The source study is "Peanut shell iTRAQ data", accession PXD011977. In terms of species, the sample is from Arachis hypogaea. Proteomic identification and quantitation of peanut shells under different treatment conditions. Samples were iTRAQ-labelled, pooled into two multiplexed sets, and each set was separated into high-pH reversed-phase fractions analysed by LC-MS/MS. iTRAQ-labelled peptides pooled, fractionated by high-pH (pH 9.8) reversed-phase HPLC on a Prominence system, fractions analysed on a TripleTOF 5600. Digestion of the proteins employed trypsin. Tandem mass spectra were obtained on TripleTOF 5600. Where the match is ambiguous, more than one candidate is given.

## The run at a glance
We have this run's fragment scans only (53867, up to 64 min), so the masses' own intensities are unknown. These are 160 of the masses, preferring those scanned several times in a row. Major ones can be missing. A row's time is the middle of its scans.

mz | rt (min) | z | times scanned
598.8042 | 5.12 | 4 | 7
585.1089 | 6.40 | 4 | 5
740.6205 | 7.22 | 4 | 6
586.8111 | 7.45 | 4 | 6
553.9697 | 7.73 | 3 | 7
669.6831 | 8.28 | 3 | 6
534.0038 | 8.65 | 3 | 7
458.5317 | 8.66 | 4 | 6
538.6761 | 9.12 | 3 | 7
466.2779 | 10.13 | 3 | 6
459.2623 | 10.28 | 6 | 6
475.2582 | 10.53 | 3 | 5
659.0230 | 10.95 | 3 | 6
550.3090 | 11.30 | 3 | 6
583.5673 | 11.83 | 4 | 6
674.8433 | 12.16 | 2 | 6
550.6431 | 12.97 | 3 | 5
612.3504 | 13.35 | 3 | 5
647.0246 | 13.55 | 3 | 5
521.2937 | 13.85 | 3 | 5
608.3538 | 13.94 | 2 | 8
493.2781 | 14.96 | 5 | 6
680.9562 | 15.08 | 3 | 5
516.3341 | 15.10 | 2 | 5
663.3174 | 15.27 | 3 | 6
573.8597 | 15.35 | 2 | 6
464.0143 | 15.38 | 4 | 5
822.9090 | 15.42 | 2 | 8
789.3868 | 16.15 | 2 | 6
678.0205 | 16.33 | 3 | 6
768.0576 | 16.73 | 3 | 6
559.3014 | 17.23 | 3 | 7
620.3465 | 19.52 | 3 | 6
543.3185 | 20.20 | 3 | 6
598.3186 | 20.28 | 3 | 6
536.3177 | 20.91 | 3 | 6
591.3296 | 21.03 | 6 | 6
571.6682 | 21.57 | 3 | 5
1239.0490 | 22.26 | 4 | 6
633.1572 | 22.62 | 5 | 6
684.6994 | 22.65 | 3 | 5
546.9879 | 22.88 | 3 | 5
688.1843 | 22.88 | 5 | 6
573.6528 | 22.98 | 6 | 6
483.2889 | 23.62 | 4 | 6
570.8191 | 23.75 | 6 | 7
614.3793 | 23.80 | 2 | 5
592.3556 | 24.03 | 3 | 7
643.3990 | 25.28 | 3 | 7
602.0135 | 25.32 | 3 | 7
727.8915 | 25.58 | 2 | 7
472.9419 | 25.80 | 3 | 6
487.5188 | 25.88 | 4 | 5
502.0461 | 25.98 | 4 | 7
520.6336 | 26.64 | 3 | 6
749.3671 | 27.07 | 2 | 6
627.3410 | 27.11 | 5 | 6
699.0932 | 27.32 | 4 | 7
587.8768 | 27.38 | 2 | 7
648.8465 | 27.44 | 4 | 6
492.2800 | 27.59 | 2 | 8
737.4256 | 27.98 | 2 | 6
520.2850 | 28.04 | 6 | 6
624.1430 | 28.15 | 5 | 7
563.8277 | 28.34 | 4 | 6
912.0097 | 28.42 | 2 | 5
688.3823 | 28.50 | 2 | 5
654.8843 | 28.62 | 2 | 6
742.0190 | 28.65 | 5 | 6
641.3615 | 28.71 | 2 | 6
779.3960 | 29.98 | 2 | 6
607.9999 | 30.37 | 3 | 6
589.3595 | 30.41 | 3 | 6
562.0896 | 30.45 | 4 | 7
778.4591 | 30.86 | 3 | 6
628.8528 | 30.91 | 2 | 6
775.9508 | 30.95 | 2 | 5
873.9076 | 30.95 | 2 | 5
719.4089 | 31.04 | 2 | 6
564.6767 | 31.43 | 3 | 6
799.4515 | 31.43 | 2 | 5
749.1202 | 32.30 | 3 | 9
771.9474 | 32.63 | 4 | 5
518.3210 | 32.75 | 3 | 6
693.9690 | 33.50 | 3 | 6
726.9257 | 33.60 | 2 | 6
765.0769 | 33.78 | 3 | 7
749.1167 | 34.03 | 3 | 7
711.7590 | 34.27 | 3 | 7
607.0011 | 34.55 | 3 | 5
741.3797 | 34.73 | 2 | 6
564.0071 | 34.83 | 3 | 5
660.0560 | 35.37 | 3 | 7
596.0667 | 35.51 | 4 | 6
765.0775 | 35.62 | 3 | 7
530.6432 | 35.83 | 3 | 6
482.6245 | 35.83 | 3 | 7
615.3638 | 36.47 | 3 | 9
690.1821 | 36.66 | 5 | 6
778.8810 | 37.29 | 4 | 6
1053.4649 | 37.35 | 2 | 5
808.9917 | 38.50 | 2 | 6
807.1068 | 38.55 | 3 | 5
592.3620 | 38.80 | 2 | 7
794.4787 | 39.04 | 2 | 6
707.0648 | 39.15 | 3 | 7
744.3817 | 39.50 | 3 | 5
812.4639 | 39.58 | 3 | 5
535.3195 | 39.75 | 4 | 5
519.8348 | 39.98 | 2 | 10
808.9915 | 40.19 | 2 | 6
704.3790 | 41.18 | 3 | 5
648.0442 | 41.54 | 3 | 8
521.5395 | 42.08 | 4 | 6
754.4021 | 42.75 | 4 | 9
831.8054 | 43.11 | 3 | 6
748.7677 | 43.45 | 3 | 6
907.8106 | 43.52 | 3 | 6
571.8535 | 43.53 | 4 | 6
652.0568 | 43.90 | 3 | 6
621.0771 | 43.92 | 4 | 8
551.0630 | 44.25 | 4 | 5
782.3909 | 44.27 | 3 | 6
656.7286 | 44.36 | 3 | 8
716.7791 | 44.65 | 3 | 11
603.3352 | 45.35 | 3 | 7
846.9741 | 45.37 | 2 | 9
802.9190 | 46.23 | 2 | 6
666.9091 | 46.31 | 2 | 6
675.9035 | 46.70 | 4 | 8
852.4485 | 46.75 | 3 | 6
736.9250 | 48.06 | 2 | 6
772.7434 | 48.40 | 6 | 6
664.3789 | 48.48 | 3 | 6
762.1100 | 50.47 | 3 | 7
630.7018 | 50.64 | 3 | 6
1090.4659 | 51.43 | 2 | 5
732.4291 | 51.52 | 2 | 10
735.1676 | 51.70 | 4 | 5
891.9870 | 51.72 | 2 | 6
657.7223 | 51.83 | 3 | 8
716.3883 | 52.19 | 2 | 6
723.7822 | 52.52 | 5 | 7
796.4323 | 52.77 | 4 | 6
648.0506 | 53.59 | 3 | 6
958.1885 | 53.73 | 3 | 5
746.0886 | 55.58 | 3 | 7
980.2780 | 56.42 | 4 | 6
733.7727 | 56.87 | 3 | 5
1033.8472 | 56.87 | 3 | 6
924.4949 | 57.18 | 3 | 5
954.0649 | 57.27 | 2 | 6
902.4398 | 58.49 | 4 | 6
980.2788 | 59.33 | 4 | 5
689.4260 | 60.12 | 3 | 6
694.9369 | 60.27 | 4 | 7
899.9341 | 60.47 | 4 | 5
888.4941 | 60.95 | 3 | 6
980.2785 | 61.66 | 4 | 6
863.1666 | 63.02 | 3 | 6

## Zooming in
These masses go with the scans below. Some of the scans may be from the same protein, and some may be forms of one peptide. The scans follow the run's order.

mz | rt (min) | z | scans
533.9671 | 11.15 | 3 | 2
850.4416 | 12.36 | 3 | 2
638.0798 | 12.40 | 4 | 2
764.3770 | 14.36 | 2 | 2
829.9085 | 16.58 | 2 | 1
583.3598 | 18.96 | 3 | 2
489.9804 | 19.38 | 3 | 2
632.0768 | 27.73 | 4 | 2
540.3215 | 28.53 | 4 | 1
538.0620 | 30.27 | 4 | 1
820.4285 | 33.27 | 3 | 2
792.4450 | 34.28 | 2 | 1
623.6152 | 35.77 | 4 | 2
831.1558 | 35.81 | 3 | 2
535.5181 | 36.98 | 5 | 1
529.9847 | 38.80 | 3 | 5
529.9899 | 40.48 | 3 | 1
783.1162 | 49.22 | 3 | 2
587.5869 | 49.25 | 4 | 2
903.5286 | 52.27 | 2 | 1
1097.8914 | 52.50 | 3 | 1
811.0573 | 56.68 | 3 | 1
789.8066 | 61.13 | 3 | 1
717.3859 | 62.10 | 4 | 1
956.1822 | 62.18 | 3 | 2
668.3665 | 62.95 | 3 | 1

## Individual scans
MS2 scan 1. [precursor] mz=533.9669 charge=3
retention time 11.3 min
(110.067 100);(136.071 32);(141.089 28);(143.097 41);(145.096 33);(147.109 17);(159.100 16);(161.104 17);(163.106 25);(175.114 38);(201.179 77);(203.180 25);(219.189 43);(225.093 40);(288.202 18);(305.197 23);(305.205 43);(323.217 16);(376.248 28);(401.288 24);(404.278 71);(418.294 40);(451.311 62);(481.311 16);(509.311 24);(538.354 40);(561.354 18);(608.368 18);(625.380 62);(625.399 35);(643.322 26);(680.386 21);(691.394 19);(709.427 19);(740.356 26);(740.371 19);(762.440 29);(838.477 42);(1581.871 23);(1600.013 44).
Suggested sequence: (itraq8)-VFGTEHSHILR, probability 99%
Source protein: Sucrose synthase (Ahy_A01g001757, A0A445EPP4)
Fragment assignments:
288.202: y(2)
401.288: y(3)
538.354: y(4)
625.380: y(5)
762.440: y(6)
404.278: b(1)
608.368: b(3)
709.427: b(4)
838.477: b(5)
691.394: b(4)-18

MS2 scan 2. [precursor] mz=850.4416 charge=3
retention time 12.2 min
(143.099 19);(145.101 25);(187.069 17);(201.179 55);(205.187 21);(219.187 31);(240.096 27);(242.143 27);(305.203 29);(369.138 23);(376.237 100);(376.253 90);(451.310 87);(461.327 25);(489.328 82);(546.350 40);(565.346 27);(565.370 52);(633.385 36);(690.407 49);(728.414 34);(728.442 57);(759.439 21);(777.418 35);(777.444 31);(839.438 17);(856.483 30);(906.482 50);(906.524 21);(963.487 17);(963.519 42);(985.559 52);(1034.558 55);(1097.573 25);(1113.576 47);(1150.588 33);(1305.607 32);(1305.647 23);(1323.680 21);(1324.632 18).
Suggested sequence: (itraq8)-AIGSGSEGADSSLQEQYNK(itraq8), probability 99%
Source protein: Proteasome alpha-type subunits domain-containing protein (Ahy_B09g099764, A0A444XVQ8)
Fragment assignments:
451.310: y(1)
565.370: y(2)
728.414: y(3)
856.483: y(4)
1113.576: y(6)
376.253: b(1)
489.328: b(2)
546.350: b(3)
633.385: b(4)
690.407: b(5)
777.444: b(6)
906.482: b(7)
963.519: b(8)
1034.558: b(9)
759.439: b(6)-18
1305.607: b(12)-18
187.069: internal-EG

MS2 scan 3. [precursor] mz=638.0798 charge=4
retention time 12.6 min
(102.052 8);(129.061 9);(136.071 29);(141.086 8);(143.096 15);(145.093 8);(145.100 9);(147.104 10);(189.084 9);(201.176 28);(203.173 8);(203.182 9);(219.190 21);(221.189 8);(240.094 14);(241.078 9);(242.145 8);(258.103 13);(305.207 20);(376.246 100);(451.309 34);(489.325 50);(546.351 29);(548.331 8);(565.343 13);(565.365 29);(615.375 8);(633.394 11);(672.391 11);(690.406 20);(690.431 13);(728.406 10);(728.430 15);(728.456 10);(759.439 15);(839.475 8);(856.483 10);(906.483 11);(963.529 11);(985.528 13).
Same neutral mass as scan 2, in a different charge state and at about the same time. The peaks in common include scan 2's b(2), b(3), b(4), b(5), b(7), y(2), y(3) and y(4).
Suggested sequence: (itraq8)-AIGSGSEGADSSLQEQYNK(itraq8), probability 99%
Source protein: Proteasome alpha-type subunits domain-containing protein (Ahy_B09g099764, A0A444XVQ8)
Fragment assignments:
565.365: y(2)
728.430: y(3)
856.483: y(4)
985.528: y(5)
376.246: b(1)
489.325: b(2)
546.351: b(3)
633.394: b(4)
690.406: b(5)
906.483: b(7)
548.331: y(2)-17
615.375: b(4)-18
672.391: b(5)-18
759.439: b(6)-18

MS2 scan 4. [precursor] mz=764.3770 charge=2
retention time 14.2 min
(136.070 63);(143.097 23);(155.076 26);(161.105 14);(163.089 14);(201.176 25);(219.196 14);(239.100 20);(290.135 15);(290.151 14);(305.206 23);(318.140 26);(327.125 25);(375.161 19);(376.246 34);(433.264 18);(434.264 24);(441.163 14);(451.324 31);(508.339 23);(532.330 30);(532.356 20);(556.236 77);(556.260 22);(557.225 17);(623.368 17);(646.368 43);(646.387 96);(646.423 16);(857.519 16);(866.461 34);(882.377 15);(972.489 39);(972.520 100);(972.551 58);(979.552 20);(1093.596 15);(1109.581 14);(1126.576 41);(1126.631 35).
Suggested sequence: (itraq8)-AGVNPNDPGYGY, probability 99%
Source protein: Late embryogenesis abundant protein group 4 protein (LEA4-2, E5FHZ0)
Fragment assignments:
239.100: y(2)
556.236: y(5)
882.377: y(8)
376.246: b(1)
433.264: b(2)
532.330: b(3)
646.387: b(4)
972.520: b(7)
1126.576: b(9)
318.140: internal-PGY
327.125: internal-PND
375.161: internal-PGYG

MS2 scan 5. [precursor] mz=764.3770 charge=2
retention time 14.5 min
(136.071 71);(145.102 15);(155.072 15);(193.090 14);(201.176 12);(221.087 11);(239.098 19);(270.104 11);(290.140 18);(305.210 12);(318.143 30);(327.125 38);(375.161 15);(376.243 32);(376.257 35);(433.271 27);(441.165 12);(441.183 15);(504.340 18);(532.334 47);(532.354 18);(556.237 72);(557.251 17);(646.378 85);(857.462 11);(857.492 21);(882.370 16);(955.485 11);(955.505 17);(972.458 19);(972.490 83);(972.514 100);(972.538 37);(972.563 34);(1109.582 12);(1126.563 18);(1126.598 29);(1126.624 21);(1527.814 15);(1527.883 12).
Same precursor as scan 4 and at about the same time. The peaks in common include scan 4's b(2), b(3), b(4), b(7), b(9), y(2), y(5) and y(8).
Suggested sequence: (itraq8)-AGVNPNDPGYGY, probability 99%
Source protein: Late embryogenesis abundant protein group 4 protein (LEA4-2, E5FHZ0)
Fragment assignments:
239.098: y(2)
556.237: y(5)
882.370: y(8)
376.243: b(1)
433.271: b(2)
532.334: b(3)
646.378: b(4)
857.492: b(6)
972.514: b(7)
1126.563: b(9)
955.485: b(7)-17
504.340: a(3)
318.143: internal-PGY
327.125: internal-PND
375.161: internal-PGYG
305.210: tag ion

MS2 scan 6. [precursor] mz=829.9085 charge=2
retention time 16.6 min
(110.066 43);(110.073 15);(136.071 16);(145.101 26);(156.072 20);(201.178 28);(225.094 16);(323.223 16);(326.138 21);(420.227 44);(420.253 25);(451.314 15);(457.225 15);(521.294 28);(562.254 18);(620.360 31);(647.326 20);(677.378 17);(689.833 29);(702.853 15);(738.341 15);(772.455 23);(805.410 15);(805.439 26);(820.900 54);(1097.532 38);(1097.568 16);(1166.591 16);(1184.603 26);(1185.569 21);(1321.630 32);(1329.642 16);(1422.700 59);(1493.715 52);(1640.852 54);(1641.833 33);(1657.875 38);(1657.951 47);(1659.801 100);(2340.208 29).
Suggested sequence: (itraq8)-DTVGQYESHTAF, probability 99%
Source protein: Sucrose synthase (Ahy_A01g001757, A0A445EPP4)
Fragment assignments:
562.254: y(5)
521.294: b(2)
620.360: b(3)
677.378: b(4)
805.439: b(5)
1097.532: b(7)
1321.630: b(9)
1422.700: b(10)
1493.715: b(11)
457.225: y(4)-18
820.900: p-18^2
110.073: immonium H

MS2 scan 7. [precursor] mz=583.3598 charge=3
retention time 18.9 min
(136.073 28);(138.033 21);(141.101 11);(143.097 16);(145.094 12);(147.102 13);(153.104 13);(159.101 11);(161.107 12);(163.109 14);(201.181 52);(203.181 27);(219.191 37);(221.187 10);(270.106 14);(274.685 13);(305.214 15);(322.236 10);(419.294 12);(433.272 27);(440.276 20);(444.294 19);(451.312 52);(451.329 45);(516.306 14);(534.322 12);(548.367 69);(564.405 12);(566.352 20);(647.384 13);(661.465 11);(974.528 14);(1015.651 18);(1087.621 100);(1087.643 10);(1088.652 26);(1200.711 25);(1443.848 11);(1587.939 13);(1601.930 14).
Suggested sequence: (itraq8)-RPLFGPDLPK(itraq8), probability 80%; or other, probability 20%
Source protein: phosphoenolpyruvate carboxylase (Ahy_B02g057774, A0A445ACW6), if the peptide is right
Fragment assignments:
451.312: y(1)
548.367: y(2)
274.685: y(2)^2
661.465: y(3)
1087.621: b(7)
1200.711: b(8)
270.106: internal-GPD
305.214: tag ion

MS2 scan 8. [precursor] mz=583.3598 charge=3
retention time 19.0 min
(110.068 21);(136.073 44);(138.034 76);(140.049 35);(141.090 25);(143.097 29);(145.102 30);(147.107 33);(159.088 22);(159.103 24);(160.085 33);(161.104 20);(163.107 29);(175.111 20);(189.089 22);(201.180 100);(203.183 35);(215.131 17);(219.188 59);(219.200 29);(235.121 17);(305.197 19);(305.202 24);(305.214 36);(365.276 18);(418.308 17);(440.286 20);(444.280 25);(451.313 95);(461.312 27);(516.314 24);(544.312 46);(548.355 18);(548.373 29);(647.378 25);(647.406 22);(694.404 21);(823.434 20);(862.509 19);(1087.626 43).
Suggested sequence: (itraq8)-RPLFGPDLPK(itraq8), probability 90%
Source protein: phosphoenolpyruvate carboxylase (Ahy_B02g057774, A0A445ACW6)
Fragment assignments:
451.313: y(1)
548.373: y(2)
461.312: b(1)
1087.626: b(7)
544.312: b(7)^2
305.214: tag ion

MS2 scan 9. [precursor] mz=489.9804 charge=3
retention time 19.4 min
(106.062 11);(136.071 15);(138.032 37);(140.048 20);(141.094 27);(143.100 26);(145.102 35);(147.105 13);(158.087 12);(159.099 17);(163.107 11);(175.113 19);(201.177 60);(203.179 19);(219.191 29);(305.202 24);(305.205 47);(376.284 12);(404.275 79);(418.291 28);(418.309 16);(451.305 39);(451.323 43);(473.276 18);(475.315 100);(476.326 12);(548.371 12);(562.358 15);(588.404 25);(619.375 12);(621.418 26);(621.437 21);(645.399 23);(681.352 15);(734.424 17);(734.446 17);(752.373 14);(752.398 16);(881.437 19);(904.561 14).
Suggested sequence: (itraq8)-LGSTAIGLK(itraq8), probability 98%
Source protein: Proteasome alpha-type subunits domain-containing protein (Ahy_B09g099764, A0A444XVQ8)
Fragment assignments:
451.323: y(1)
621.418: y(3)
418.291: b(1)
475.315: b(2)
562.358: b(3)
734.446: b(5)
645.399: b(4)-18

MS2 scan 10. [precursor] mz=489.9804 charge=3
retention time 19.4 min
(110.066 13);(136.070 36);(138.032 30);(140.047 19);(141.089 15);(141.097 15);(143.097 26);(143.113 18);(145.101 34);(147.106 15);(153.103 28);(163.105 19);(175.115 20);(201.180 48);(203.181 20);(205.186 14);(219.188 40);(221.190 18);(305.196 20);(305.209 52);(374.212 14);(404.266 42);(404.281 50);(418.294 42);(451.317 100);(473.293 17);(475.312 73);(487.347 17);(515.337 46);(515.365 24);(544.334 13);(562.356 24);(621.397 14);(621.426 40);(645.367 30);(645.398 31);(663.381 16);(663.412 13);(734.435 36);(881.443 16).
Same precursor as scan 9 and at about the same time. The peaks in common include that scan's b(1), b(2), b(3), b(5), y(1) and y(3).
Suggested sequence: (itraq8)-LGSTAIGLK(itraq8), probability 98%
Source protein: Proteasome alpha-type subunits domain-containing protein (Ahy_B09g099764, A0A444XVQ8)
Fragment assignments:
451.317: y(1)
621.426: y(3)
418.294: b(1)
475.312: b(2)
562.356: b(3)
734.435: b(5)
544.334: b(3)-18
645.398: b(4)-18

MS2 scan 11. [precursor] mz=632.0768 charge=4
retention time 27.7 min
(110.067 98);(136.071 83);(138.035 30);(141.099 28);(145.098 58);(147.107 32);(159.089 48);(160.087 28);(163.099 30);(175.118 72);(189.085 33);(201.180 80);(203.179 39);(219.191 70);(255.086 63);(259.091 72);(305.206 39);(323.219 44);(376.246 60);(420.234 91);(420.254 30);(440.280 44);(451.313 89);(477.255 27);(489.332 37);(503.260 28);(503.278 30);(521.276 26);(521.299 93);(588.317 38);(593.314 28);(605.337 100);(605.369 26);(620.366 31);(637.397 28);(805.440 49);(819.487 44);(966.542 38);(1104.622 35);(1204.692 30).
Suggested sequence: (itraq8)-DTVGQYESHTHFTLPGLYR, probability 90%
Source protein: a variant or close relative of Sucrose synthase (Ahy_A01g001757, A0A445EPP4)
Fragment assignments:
175.118: y(1)
605.337: y(5)
819.487: y(7)
966.542: y(8)
420.234: b(1)
620.366: b(3)
805.440: b(5)
588.317: y(5)-17
503.278: b(2)-18

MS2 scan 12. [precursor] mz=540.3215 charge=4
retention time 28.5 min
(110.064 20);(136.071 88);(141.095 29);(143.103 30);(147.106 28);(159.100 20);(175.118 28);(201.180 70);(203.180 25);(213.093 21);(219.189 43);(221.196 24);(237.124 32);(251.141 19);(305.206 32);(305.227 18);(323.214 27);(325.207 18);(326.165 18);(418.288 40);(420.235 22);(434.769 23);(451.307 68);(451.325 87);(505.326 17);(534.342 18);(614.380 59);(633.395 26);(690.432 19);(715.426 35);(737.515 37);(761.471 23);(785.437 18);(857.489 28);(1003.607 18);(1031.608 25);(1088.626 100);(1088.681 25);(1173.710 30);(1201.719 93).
Suggested sequence: (itraq8)-K(itraq8)MYGLIETYK(itraq8), probability 99%
Source protein: Sucrose synthase (Ahy_A01g001757, A0A445EPP4)
Fragment assignments:
451.325: y(1)
614.380: y(2)
715.426: y(3)
737.515: b(1)
1031.608: b(3)
1088.626: b(4)
1201.719: b(5)
1003.607: a(3)

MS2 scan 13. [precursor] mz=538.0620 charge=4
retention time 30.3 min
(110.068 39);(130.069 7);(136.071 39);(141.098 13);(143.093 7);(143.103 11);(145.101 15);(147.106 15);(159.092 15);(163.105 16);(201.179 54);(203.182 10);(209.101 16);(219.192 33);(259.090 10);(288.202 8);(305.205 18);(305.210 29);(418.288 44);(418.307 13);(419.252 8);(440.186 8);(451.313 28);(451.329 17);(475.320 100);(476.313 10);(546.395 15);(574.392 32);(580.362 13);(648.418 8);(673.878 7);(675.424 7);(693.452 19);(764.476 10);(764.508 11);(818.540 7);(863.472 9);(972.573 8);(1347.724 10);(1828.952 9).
Suggested sequence: (itraq8)-LGVTQC(cam)TIAHALEK(itraq8), probability 99%
Source protein: Sucrose synthase (Ahy_A01g001757, A0A445EPP4)
Fragment assignments:
451.313: y(1)
580.362: y(2)
693.452: y(3)
764.476: y(4)
972.573: y(6)
673.878: y(9)^2
475.320: b(2)
574.392: b(3)
675.424: b(4)
546.395: a(3)

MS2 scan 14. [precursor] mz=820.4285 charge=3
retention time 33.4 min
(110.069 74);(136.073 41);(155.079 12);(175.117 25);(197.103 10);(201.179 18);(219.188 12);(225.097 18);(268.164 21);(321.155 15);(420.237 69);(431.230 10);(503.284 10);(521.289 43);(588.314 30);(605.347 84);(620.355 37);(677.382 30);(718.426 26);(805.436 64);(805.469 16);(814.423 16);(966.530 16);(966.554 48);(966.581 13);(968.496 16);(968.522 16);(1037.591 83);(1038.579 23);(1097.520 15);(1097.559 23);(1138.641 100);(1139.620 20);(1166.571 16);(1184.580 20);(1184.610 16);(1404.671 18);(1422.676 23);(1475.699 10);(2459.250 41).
Against scan 6, this peptide measures about 800.46 Da heavier. The peaks in common include that scan's b(2), b(3), b(4), b(5) and b(10).
Suggested sequence: (itraq8)-DTVGQYESHTAFTLPGLYR, probability 99%
Source protein: Sucrose synthase (Ahy_A01g001757, A0A445EPP4)
Fragment assignments:
175.117: y(1)
605.347: y(5)
718.426: y(6)
966.530: y(8)
1037.591: y(9)
1138.641: y(10)
420.237: b(1)
521.289: b(2)
620.355: b(3)
677.382: b(4)
805.436: b(5)
968.496: b(6)
1097.559: b(7)
1184.580: b(8)
1422.676: b(10)
321.155: y(2)-17
588.314: y(5)-17
503.284: b(2)-18
1166.571: b(8)-18
1404.671: b(10)-18
1475.699: b(11)-18
814.423: p-18^3
2459.250: p
197.103: internal-SH-28
225.097: internal-SH
268.164: internal-LPG
431.230: internal-PGLY
110.069: immonium H
136.073: immonium Y

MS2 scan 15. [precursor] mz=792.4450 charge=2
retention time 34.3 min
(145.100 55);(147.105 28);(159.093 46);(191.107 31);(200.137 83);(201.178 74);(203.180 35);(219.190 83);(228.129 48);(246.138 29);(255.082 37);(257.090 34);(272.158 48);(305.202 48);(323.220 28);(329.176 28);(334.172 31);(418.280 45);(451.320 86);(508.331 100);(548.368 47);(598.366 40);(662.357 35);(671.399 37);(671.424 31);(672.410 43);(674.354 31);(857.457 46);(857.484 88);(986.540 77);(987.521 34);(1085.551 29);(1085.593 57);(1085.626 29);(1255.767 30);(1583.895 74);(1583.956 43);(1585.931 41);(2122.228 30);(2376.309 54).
Suggested sequence: NITGLVEWYGK(itraq8), probability 99%
Source protein: Sucrose synthase (Ahy_A01g001757, A0A445EPP4)
Fragment assignments:
451.320: y(1)
508.331: y(2)
671.399: y(3)
857.484: y(4)
986.540: y(5)
1085.593: y(6)
329.176: b(3)
598.366: b(6)
200.137: a(2)
159.093: immonium W

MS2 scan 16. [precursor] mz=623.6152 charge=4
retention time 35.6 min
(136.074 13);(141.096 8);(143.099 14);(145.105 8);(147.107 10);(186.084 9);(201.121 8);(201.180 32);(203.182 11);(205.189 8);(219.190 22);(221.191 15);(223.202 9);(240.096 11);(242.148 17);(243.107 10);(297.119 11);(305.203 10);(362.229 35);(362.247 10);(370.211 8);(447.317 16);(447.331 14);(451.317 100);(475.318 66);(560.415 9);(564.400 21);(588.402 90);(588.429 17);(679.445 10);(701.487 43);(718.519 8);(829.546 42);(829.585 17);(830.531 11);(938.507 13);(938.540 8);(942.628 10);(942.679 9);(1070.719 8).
Suggested sequence: (itraq8)-GLLLQIQQGQGIGSDDIK(itraq8), probability 99%
Source protein: PheRS DNA binding domain-containing protein (Ahy_B03g068108, A0A445A8P6)
Fragment assignments:
451.317: y(1)
564.400: y(2)
938.507: y(6)
362.229: b(1)
475.318: b(2)
588.402: b(3)
701.487: b(4)
829.546: b(5)
942.628: b(6)
447.317: a(2)
242.148: internal-LQ
243.107: internal-GQG
370.211: internal-QIQ

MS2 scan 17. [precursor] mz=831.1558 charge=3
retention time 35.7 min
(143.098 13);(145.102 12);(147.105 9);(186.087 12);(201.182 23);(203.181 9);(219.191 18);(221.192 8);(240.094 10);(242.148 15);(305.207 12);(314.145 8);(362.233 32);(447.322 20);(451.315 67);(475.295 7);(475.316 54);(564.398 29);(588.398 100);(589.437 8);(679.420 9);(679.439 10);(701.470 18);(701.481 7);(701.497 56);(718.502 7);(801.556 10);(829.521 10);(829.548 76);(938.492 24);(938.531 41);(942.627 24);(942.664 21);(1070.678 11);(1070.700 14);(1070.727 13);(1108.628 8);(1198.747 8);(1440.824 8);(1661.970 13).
Same neutral mass as scan 16, in a different charge state and at about the same time. The peaks in common include that scan's b(2), b(3), b(4), b(5), b(6), y(1), y(2) and y(6).
Suggested sequence: (itraq8)-GLLLQIQQGQGIGSDDIK(itraq8), probability 99%
Source protein: PheRS DNA binding domain-containing protein (Ahy_B03g068108, A0A445A8P6)
Fragment assignments:
451.315: y(1)
564.398: y(2)
679.420: y(3)
938.492: y(6)
1108.628: y(8)
362.233: b(1)
475.316: b(2)
588.398: b(3)
701.481: b(4)
829.548: b(5)
942.627: b(6)
1070.678: b(7)
1198.747: b(8)
1440.824: b(11)
447.322: a(2)
186.087: internal-QG
242.148: internal-LQ
314.145: internal-QQG

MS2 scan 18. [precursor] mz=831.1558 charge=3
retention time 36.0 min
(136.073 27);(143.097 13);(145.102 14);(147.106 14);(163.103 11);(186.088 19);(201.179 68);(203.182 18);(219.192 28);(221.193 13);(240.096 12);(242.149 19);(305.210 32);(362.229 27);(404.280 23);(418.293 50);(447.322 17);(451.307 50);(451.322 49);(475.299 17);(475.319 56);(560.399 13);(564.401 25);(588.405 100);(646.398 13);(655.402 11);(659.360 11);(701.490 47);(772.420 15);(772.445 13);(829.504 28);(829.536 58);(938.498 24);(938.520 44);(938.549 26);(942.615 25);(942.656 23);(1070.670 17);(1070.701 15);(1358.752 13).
The same precursor as scan 17 and at about the same time. Recurring here: that scan's b(2), b(3), b(4), b(5), b(6), b(7), y(1) and y(2).
Suggested sequence: (itraq8)-GLLLQIQQGQGIGSDDIK(itraq8), probability 99%
Source protein: PheRS DNA binding domain-containing protein (Ahy_B03g068108, A0A445A8P6)
Fragment assignments:
451.322: y(1)
564.401: y(2)
938.520: y(6)
362.229: b(1)
475.319: b(2)
588.405: b(3)
701.490: b(4)
829.536: b(5)
942.615: b(6)
1070.701: b(7)
447.322: a(2)
560.399: a(3)
186.088: internal-QG
242.149: internal-LQ

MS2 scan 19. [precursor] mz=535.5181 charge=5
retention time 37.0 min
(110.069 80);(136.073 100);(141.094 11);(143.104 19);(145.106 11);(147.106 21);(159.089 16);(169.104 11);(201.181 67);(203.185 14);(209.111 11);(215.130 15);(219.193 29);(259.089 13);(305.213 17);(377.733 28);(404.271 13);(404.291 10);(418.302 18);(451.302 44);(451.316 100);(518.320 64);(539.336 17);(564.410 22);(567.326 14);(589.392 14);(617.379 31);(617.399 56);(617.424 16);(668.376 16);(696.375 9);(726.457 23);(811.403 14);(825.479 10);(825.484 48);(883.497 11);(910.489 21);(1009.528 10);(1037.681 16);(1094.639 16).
Suggested sequence: (itraq8)-VNVHALVVDELRPAEYLK(itraq8), probability 90%
Source protein: a variant or close relative of Sucrose synthase (Ahy_A01g001757, A0A445EPP4)
Fragment assignments:
451.316: y(1)
564.410: y(2)
518.320: b(2)
617.399: b(3)
377.733: b(4)^2
825.484: b(5)
589.392: a(3)
110.069: immonium H
136.073: immonium Y
305.213: tag ion

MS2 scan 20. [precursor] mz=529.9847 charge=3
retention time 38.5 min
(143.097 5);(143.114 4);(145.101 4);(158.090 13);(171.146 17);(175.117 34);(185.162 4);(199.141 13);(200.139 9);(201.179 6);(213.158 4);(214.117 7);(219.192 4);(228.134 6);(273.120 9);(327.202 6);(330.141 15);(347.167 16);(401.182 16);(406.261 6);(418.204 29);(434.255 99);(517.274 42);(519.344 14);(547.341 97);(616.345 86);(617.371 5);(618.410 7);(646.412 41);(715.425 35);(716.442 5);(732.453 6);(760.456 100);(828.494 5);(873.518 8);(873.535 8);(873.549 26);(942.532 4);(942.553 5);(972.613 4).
Suggested sequence: (itraq8)-ELVNLVVVAGDR, probability 99%
Source protein: Sucrose synthase (Ahy_A01g001757, A0A445EPP4)
Fragment assignments:
175.117: y(1)
347.167: y(3)
418.204: y(4)
517.274: y(5)
616.345: y(6)
828.494: y(8)
942.532: y(9)
434.255: b(1)
547.341: b(2)
646.412: b(3)
760.456: b(4)
873.535: b(5)
972.613: b(6)
158.090: y(1)-17
273.120: y(2)-17
330.141: y(3)-17
401.182: y(4)-17
406.261: a(1)
519.344: a(2)
618.410: a(3)
732.453: a(4)
200.139: internal-NL-28
213.158: internal-LV
214.117: internal-VN
228.134: internal-NL
327.202: internal-LVN

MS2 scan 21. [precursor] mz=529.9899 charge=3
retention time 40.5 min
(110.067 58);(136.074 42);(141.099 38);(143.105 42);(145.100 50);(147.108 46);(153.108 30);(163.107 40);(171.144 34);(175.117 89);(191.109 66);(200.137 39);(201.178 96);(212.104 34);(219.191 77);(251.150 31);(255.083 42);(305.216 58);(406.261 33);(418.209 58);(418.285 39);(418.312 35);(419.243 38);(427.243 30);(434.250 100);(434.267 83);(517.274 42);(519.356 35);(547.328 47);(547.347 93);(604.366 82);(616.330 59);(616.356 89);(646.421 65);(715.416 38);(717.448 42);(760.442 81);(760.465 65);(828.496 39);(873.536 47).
The same precursor as scan 20, but 2 min later. Shared peaks include that scan's b(2), b(4), b(5), y(1), y(4), y(5), y(6) and y(8).
Suggested sequence: (itraq8)-ELVNLVVVAGDR, probability 99%
Source protein: Sucrose synthase (Ahy_A01g001757, A0A445EPP4)
Fragment assignments:
175.117: y(1)
418.209: y(4)
517.274: y(5)
616.330: y(6)
715.416: y(7)
828.496: y(8)
434.250: b(1)
547.347: b(2)
760.442: b(4)
873.536: b(5)
406.261: a(1)

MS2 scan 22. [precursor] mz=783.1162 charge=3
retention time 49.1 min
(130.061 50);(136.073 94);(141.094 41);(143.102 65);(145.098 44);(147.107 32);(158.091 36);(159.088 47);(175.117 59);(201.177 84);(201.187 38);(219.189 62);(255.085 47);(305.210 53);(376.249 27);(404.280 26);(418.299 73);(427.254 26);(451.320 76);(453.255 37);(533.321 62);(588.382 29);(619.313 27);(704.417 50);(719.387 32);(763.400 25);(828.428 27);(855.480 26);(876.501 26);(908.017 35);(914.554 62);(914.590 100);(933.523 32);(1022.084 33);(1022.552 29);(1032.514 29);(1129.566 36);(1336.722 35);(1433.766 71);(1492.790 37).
Suggested sequence: (itraq8)-LDETLTANRN(deam)EILALLSR, probability 35%; or (itraq8)-LDETLTAN(deam)RNEILALLSR, probability 5%; or (itraq8)-LDETLTANRNEILALLSR at M+1, probability 5%; or other, probability 55%
Source protein: Sucrose synthase (Ahy_A01g001757, A0A445EPP4), if the peptide is right
Fragment assignments for the first candidate:
175.117: y(1)
914.554: y(8)
908.017: y(16)^2
418.299: b(1)
533.321: b(2)
763.400: b(4)
876.501: b(5)
1433.766: b(10)
158.091: y(1)-17
427.254: internal-EILA
305.210: tag ion

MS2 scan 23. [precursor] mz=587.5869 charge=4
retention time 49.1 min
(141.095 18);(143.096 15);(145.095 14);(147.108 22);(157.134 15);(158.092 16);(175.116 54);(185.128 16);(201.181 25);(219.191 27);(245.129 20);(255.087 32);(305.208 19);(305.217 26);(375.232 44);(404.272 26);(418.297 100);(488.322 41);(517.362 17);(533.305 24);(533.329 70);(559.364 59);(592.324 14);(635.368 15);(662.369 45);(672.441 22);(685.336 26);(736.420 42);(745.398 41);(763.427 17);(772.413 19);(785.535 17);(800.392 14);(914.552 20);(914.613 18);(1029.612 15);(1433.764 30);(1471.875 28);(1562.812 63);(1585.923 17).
Suggested sequence: (itraq8)-LDETLTANRN(deam)EILALLSR, probability 80%; or (itraq8)-LDETLTAN(deam)RNEILALLSR, probability 15%
These differ only in where the modification sits.
Source protein: Sucrose synthase (Ahy_A01g001757, A0A445EPP4)
Fragment assignments for the first candidate:
175.116: y(1)
375.232: y(3)
488.322: y(4)
559.364: y(5)
672.441: y(6)
785.535: y(7)
914.552: y(8)
1029.612: y(9)
736.420: y(13)^2
418.297: b(1)
533.329: b(2)
662.369: b(3)
763.427: b(4)
1433.764: b(10)
1562.812: b(11)
158.092: y(1)-17
245.129: y(2)-17
745.398: b(4)-18
305.217: tag ion

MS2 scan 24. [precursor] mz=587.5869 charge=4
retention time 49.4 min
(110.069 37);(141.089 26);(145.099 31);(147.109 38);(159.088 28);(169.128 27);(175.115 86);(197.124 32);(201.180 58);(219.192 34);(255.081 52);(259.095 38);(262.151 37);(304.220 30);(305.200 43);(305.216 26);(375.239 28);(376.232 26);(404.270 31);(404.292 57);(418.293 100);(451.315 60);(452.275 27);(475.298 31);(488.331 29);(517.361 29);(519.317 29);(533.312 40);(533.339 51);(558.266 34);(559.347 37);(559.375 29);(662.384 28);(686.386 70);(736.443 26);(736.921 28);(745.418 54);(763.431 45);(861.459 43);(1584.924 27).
Suggested sequence: (itraq8)-LDETLTAN(deam)RNEILALLSR, probability 15%; or (itraq8)-LDETLTANRN(deam)EILALLSR, probability 10%; or (itraq8)-LDETLTANRNEILALLSR at M+1, probability 10%; or other, probability 65%
Source protein: Sucrose synthase (Ahy_A01g001757, A0A445EPP4), if the peptide is right
Fragment assignments for the first candidate:
262.151: y(2)
375.239: y(3)
559.347: y(5)
1584.924: y(14)
418.293: b(1)
745.418: b(4)-18

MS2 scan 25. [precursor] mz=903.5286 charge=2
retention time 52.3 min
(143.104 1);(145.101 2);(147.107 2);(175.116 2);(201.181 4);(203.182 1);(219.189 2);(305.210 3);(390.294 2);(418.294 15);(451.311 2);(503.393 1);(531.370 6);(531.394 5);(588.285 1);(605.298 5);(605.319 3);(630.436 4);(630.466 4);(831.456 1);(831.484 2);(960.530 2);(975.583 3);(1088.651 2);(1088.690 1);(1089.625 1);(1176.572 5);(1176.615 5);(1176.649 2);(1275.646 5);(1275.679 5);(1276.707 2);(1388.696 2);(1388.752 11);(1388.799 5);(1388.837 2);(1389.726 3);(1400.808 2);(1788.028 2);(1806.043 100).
Suggested sequence: (itraq8)-LLVSEELLPFGER, probability 99%
Source protein: phosphoenolpyruvate carboxylase (Ahy_B02g057774, A0A445ACW6)
Fragment assignments:
175.116: y(1)
605.298: y(5)
831.484: y(7)
960.530: y(8)
1176.572: y(10)
1275.646: y(11)
1388.752: y(12)
418.294: b(1)
975.583: b(6)
1088.651: b(7)
588.285: y(5)-17
390.294: a(1)
503.393: a(2)
305.210: tag ion

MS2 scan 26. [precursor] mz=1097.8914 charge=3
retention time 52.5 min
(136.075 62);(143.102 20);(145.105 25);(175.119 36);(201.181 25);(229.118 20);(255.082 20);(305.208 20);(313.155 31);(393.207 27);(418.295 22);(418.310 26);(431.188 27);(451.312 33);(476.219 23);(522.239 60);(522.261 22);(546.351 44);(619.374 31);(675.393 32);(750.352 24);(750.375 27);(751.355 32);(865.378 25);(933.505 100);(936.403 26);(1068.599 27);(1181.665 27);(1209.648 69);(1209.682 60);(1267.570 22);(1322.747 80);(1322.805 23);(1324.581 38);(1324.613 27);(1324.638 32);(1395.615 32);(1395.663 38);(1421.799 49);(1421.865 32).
Suggested sequence: (itraq8)-LQESGGGYLLVPSQYAGPSFADLDESMR, probability 99%
Source protein: Mitochondrial glycoprotein (Ahy_A07g031283, A0A445C3F6)
Fragment assignments:
175.119: y(1)
522.239: y(4)
750.352: y(6)
865.378: y(7)
936.403: y(8)
1267.570: y(11)
1324.581: y(12)
1395.615: y(13)
418.295: b(1)
546.351: b(2)
675.393: b(3)
933.505: b(7)
1209.648: b(9)
1322.747: b(10)
1421.799: b(11)
229.118: internal-DL
313.155: internal-PSQ
476.219: internal-PSQY
136.075: immonium Y

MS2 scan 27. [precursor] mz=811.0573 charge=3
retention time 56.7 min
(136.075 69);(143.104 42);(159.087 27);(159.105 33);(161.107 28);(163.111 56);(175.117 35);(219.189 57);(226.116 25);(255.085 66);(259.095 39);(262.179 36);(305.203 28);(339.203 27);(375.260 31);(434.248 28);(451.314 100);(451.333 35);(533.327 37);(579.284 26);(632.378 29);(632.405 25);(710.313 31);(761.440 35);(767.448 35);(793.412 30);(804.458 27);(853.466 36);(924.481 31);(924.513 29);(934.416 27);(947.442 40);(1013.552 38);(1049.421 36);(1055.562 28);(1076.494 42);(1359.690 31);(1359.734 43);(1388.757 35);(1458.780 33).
Suggested sequence: (itraq8)-EVVEYMLDVDSHMWSMR, probability 99%
Source protein: C2 domain-containing protein (Ahy_A08g040315, A0A445BYU7)
Fragment assignments:
175.117: y(1)
710.313: y(5)
934.416: y(7)
1049.421: y(8)
434.248: b(1)
533.327: b(2)
761.440: b(4)
924.513: b(5)
136.075: immonium Y

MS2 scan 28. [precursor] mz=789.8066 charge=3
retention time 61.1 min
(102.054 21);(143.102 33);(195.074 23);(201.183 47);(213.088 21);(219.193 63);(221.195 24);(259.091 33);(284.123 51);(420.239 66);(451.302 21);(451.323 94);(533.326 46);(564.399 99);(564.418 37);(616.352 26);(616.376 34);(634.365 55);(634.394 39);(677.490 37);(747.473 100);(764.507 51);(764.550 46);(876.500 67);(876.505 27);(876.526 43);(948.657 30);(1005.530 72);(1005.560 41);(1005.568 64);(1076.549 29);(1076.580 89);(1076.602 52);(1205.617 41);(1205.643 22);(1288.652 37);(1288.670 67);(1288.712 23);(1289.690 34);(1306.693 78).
Suggested sequence: (itraq8)-DLTLEEAETIALSILK(itraq8), probability 99%
Source protein: Proteasome alpha-type subunits domain-containing protein (Ahy_B09g099764, A0A444XVQ8)
Fragment assignments:
451.323: y(1)
564.399: y(2)
677.490: y(3)
764.507: y(4)
948.657: y(6)
420.239: b(1)
533.326: b(2)
634.365: b(3)
876.500: b(5)
1005.530: b(6)
1076.580: b(7)
1205.617: b(8)
1306.693: b(9)
616.352: b(3)-18
1288.652: b(9)-18
259.091: internal-EE
102.054: immonium E

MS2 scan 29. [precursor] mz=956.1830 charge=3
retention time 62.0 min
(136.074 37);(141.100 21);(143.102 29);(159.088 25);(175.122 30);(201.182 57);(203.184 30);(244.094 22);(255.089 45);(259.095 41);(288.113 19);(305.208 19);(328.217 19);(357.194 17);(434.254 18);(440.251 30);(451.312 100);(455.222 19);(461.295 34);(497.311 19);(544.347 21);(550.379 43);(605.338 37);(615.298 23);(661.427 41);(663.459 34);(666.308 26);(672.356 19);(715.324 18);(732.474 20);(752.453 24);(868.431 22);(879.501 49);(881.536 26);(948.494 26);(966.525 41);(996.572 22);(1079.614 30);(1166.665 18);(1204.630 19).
Suggested sequence: (itraq8)-GVTVAM(ox)SLEEAYEAVDSMLVK(itraq8), probability 99%
Source protein: Phosphoribosylamine--glycine ligase (Ahy_A02g005670, A0A445E7J0)
Fragment assignments:
451.312: y(1)
550.379: y(2)
663.459: y(3)
881.536: y(5)
996.572: y(6)
1166.665: y(8)
461.295: b(2)
661.427: b(4)
879.501: b(6)
966.525: b(7)
1079.614: b(8)
544.347: b(3)-18
948.494: b(7)-18
136.074: immonium Y
305.208: tag ion

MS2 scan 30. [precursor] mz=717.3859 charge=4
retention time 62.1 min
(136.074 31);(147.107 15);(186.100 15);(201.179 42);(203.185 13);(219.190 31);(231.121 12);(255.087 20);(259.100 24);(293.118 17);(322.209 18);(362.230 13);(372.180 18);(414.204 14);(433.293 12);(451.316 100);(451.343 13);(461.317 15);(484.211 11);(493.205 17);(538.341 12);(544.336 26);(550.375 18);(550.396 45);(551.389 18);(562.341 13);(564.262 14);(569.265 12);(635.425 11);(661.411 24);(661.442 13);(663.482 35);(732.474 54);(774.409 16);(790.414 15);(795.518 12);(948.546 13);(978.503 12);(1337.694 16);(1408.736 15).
Suggested sequence: (itraq8)-GVTVAM(ox)SLEEAYEAVDSMLVK(itraq8), probability 85%; or other, probability 15%
Source protein: Phosphoribosylamine--glycine ligase (Ahy_A02g005670, A0A445E7J0)
Fragment assignments:
451.316: y(1)
550.396: y(2)
663.482: y(3)
362.230: b(1)
562.341: b(3)
661.411: b(4)
1337.694: b(10)
1408.736: b(11)
544.336: b(3)-18
136.074: immonium Y

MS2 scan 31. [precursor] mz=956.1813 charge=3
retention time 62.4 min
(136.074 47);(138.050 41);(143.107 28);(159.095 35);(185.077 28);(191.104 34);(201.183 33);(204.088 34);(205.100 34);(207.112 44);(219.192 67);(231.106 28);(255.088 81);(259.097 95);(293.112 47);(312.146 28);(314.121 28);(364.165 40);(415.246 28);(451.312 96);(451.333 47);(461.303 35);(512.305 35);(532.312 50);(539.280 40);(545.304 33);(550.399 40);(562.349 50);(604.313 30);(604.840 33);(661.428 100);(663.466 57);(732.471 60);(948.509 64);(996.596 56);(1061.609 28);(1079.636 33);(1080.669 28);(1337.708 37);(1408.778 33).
The same precursor as scan 29 and at about the same time. Recurring here: scan 29's b(2), b(4), y(1) and y(3).
Suggested sequence: (itraq8)-GVTVAM(ox)SLEEAYEAVDSMLVK(itraq8), probability 90%
Source protein: Phosphoribosylamine--glycine ligase (Ahy_A02g005670, A0A445E7J0)
Fragment assignments:
451.312: y(1)
663.466: y(3)
461.303: b(2)
562.349: b(3)
661.428: b(4)
1337.708: b(10)
948.509: b(7)-18
1061.609: b(8)-18
136.074: immonium Y

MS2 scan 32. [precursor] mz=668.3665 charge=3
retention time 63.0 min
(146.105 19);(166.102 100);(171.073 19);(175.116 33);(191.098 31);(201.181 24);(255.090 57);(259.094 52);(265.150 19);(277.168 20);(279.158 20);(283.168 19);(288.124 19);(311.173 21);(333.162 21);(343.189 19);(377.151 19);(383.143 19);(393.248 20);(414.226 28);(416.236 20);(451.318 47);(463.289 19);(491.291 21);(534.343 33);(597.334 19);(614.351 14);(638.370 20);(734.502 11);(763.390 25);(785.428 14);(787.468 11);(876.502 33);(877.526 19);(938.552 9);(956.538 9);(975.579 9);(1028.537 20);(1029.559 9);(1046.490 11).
Suggested sequence: (itraq8)-WFFDQVLNDFLVR, probability 99%
Source protein: NADH-ubiquinone oxidoreductase chain 5 (nad5, A0A8F2YUQ3)
Fragment assignments:
175.116: y(1)
534.343: y(4)
876.502: y(7)
975.579: y(8)
491.291: b(1)
638.370: b(2)
785.428: b(3)
1028.537: b(5)
463.289: a(1)

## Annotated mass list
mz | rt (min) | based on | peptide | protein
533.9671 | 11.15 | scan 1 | (itraq8)-VFGTEHSHILR | Sucrose synthase (A0A445EPP4)
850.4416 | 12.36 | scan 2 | (itraq8)-AIGSGSEGADSSLQEQYNK(itraq8) | Proteasome alpha-type subunits domain-containing protein (A0A444XVQ8)
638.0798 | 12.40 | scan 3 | (itraq8)-AIGSGSEGADSSLQEQYNK(itraq8) | Proteasome alpha-type subunits domain-containing protein (A0A444XVQ8)
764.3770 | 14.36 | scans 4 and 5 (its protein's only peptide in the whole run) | (itraq8)-AGVNPNDPGYGY | LEA4-2 (rests on one peptide)
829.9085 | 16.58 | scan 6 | (itraq8)-DTVGQYESHTAF | Sucrose synthase (A0A445EPP4)
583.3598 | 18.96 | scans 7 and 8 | (itraq8)-RPLFGPDLPK(itraq8) | phosphoenolpyruvate carboxylase (A0A445ACW6)
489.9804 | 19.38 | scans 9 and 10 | (itraq8)-LGSTAIGLK(itraq8) | Proteasome alpha-type subunits domain-containing protein (A0A444XVQ8)
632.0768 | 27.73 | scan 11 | (itraq8)-DTVGQYESHTHFTLPGLYR | a variant or close relative of Sucrose synthase (A0A445EPP4)
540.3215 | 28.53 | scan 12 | (itraq8)-K(itraq8)MYGLIETYK(itraq8) | Sucrose synthase (A0A445EPP4)
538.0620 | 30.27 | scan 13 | (itraq8)-LGVTQC(cam)TIAHALEK(itraq8) | Sucrose synthase (A0A445EPP4)
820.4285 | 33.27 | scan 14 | (itraq8)-DTVGQYESHTAFTLPGLYR | Sucrose synthase (A0A445EPP4)
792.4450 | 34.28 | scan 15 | NITGLVEWYGK(itraq8) | Sucrose synthase (A0A445EPP4)
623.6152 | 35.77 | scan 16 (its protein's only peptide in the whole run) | (itraq8)-GLLLQIQQGQGIGSDDIK(itraq8) | PheRS DNA binding domain-containing protein (A0A445A8P6) (rests on one peptide)
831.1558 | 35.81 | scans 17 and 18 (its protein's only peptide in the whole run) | (itraq8)-GLLLQIQQGQGIGSDDIK(itraq8) | PheRS DNA binding domain-containing protein (A0A445A8P6) (rests on one peptide)
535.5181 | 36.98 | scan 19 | (itraq8)-VNVHALVVDELRPAEYLK(itraq8) | a variant or close relative of Sucrose synthase (A0A445EPP4)
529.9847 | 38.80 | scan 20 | (itraq8)-ELVNLVVVAGDR | Sucrose synthase (A0A445EPP4)
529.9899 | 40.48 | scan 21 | (itraq8)-ELVNLVVVAGDR | Sucrose synthase (A0A445EPP4)
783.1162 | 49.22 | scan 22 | (itraq8)-LDETLTANRN(deam)EILALLSR (only a guess) | Sucrose synthase (A0A445EPP4), if the peptide is right
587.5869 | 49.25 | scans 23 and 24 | (itraq8)-LDETLTANRN(deam)EILALLSR (site uncertain) | Sucrose synthase (A0A445EPP4)
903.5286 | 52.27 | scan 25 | (itraq8)-LLVSEELLPFGER | phosphoenolpyruvate carboxylase (A0A445ACW6)
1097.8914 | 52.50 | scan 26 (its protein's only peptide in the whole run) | (itraq8)-LQESGGGYLLVPSQYAGPSFADLDESMR | Mitochondrial glycoprotein (A0A445C3F6) (rests on one peptide)
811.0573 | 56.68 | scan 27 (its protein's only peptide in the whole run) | (itraq8)-EVVEYMLDVDSHMWSMR | C2 domain-containing protein (A0A445BYU7) (rests on one peptide)
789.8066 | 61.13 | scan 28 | (itraq8)-DLTLEEAETIALSILK(itraq8) | Proteasome alpha-type subunits domain-containing protein (A0A444XVQ8)
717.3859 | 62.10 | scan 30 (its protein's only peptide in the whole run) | (itraq8)-GVTVAM(ox)SLEEAYEAVDSMLVK(itraq8) | Phosphoribosylamine--glycine ligase (A0A445E7J0) (rests on one peptide)
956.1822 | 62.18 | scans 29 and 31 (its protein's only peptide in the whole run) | (itraq8)-GVTVAM(ox)SLEEAYEAVDSMLVK(itraq8) | Phosphoribosylamine--glycine ligase (A0A445E7J0) (rests on one peptide)
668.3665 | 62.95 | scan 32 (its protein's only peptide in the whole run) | (itraq8)-WFFDQVLNDFLVR | nad5 (rests on one peptide)

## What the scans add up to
- Scans 1, 6, 11, 12, 13, 14, 15, 19, 20, 21 and 23: 10 peptides of Sucrose synthase (Ahy_A01g001757, A0A445EPP4) or of its close relatives. Scans 22 and 24 may belong here too.
- Scans 2, 3, 9, 10 and 28: 3 peptides of Proteasome alpha-type subunits domain-containing protein (Ahy_B09g099764, A0A444XVQ8). These scans cover residues 83-91 and 285-319 of its 355 residues.
- Scans 8 and 25: 2 peptides of phosphoenolpyruvate carboxylase (Ahy_B02g057774, A0A445ACW6). These scans cover residues 495-504 and 844-856 of its 968 residues. Scan 7 may belong here too.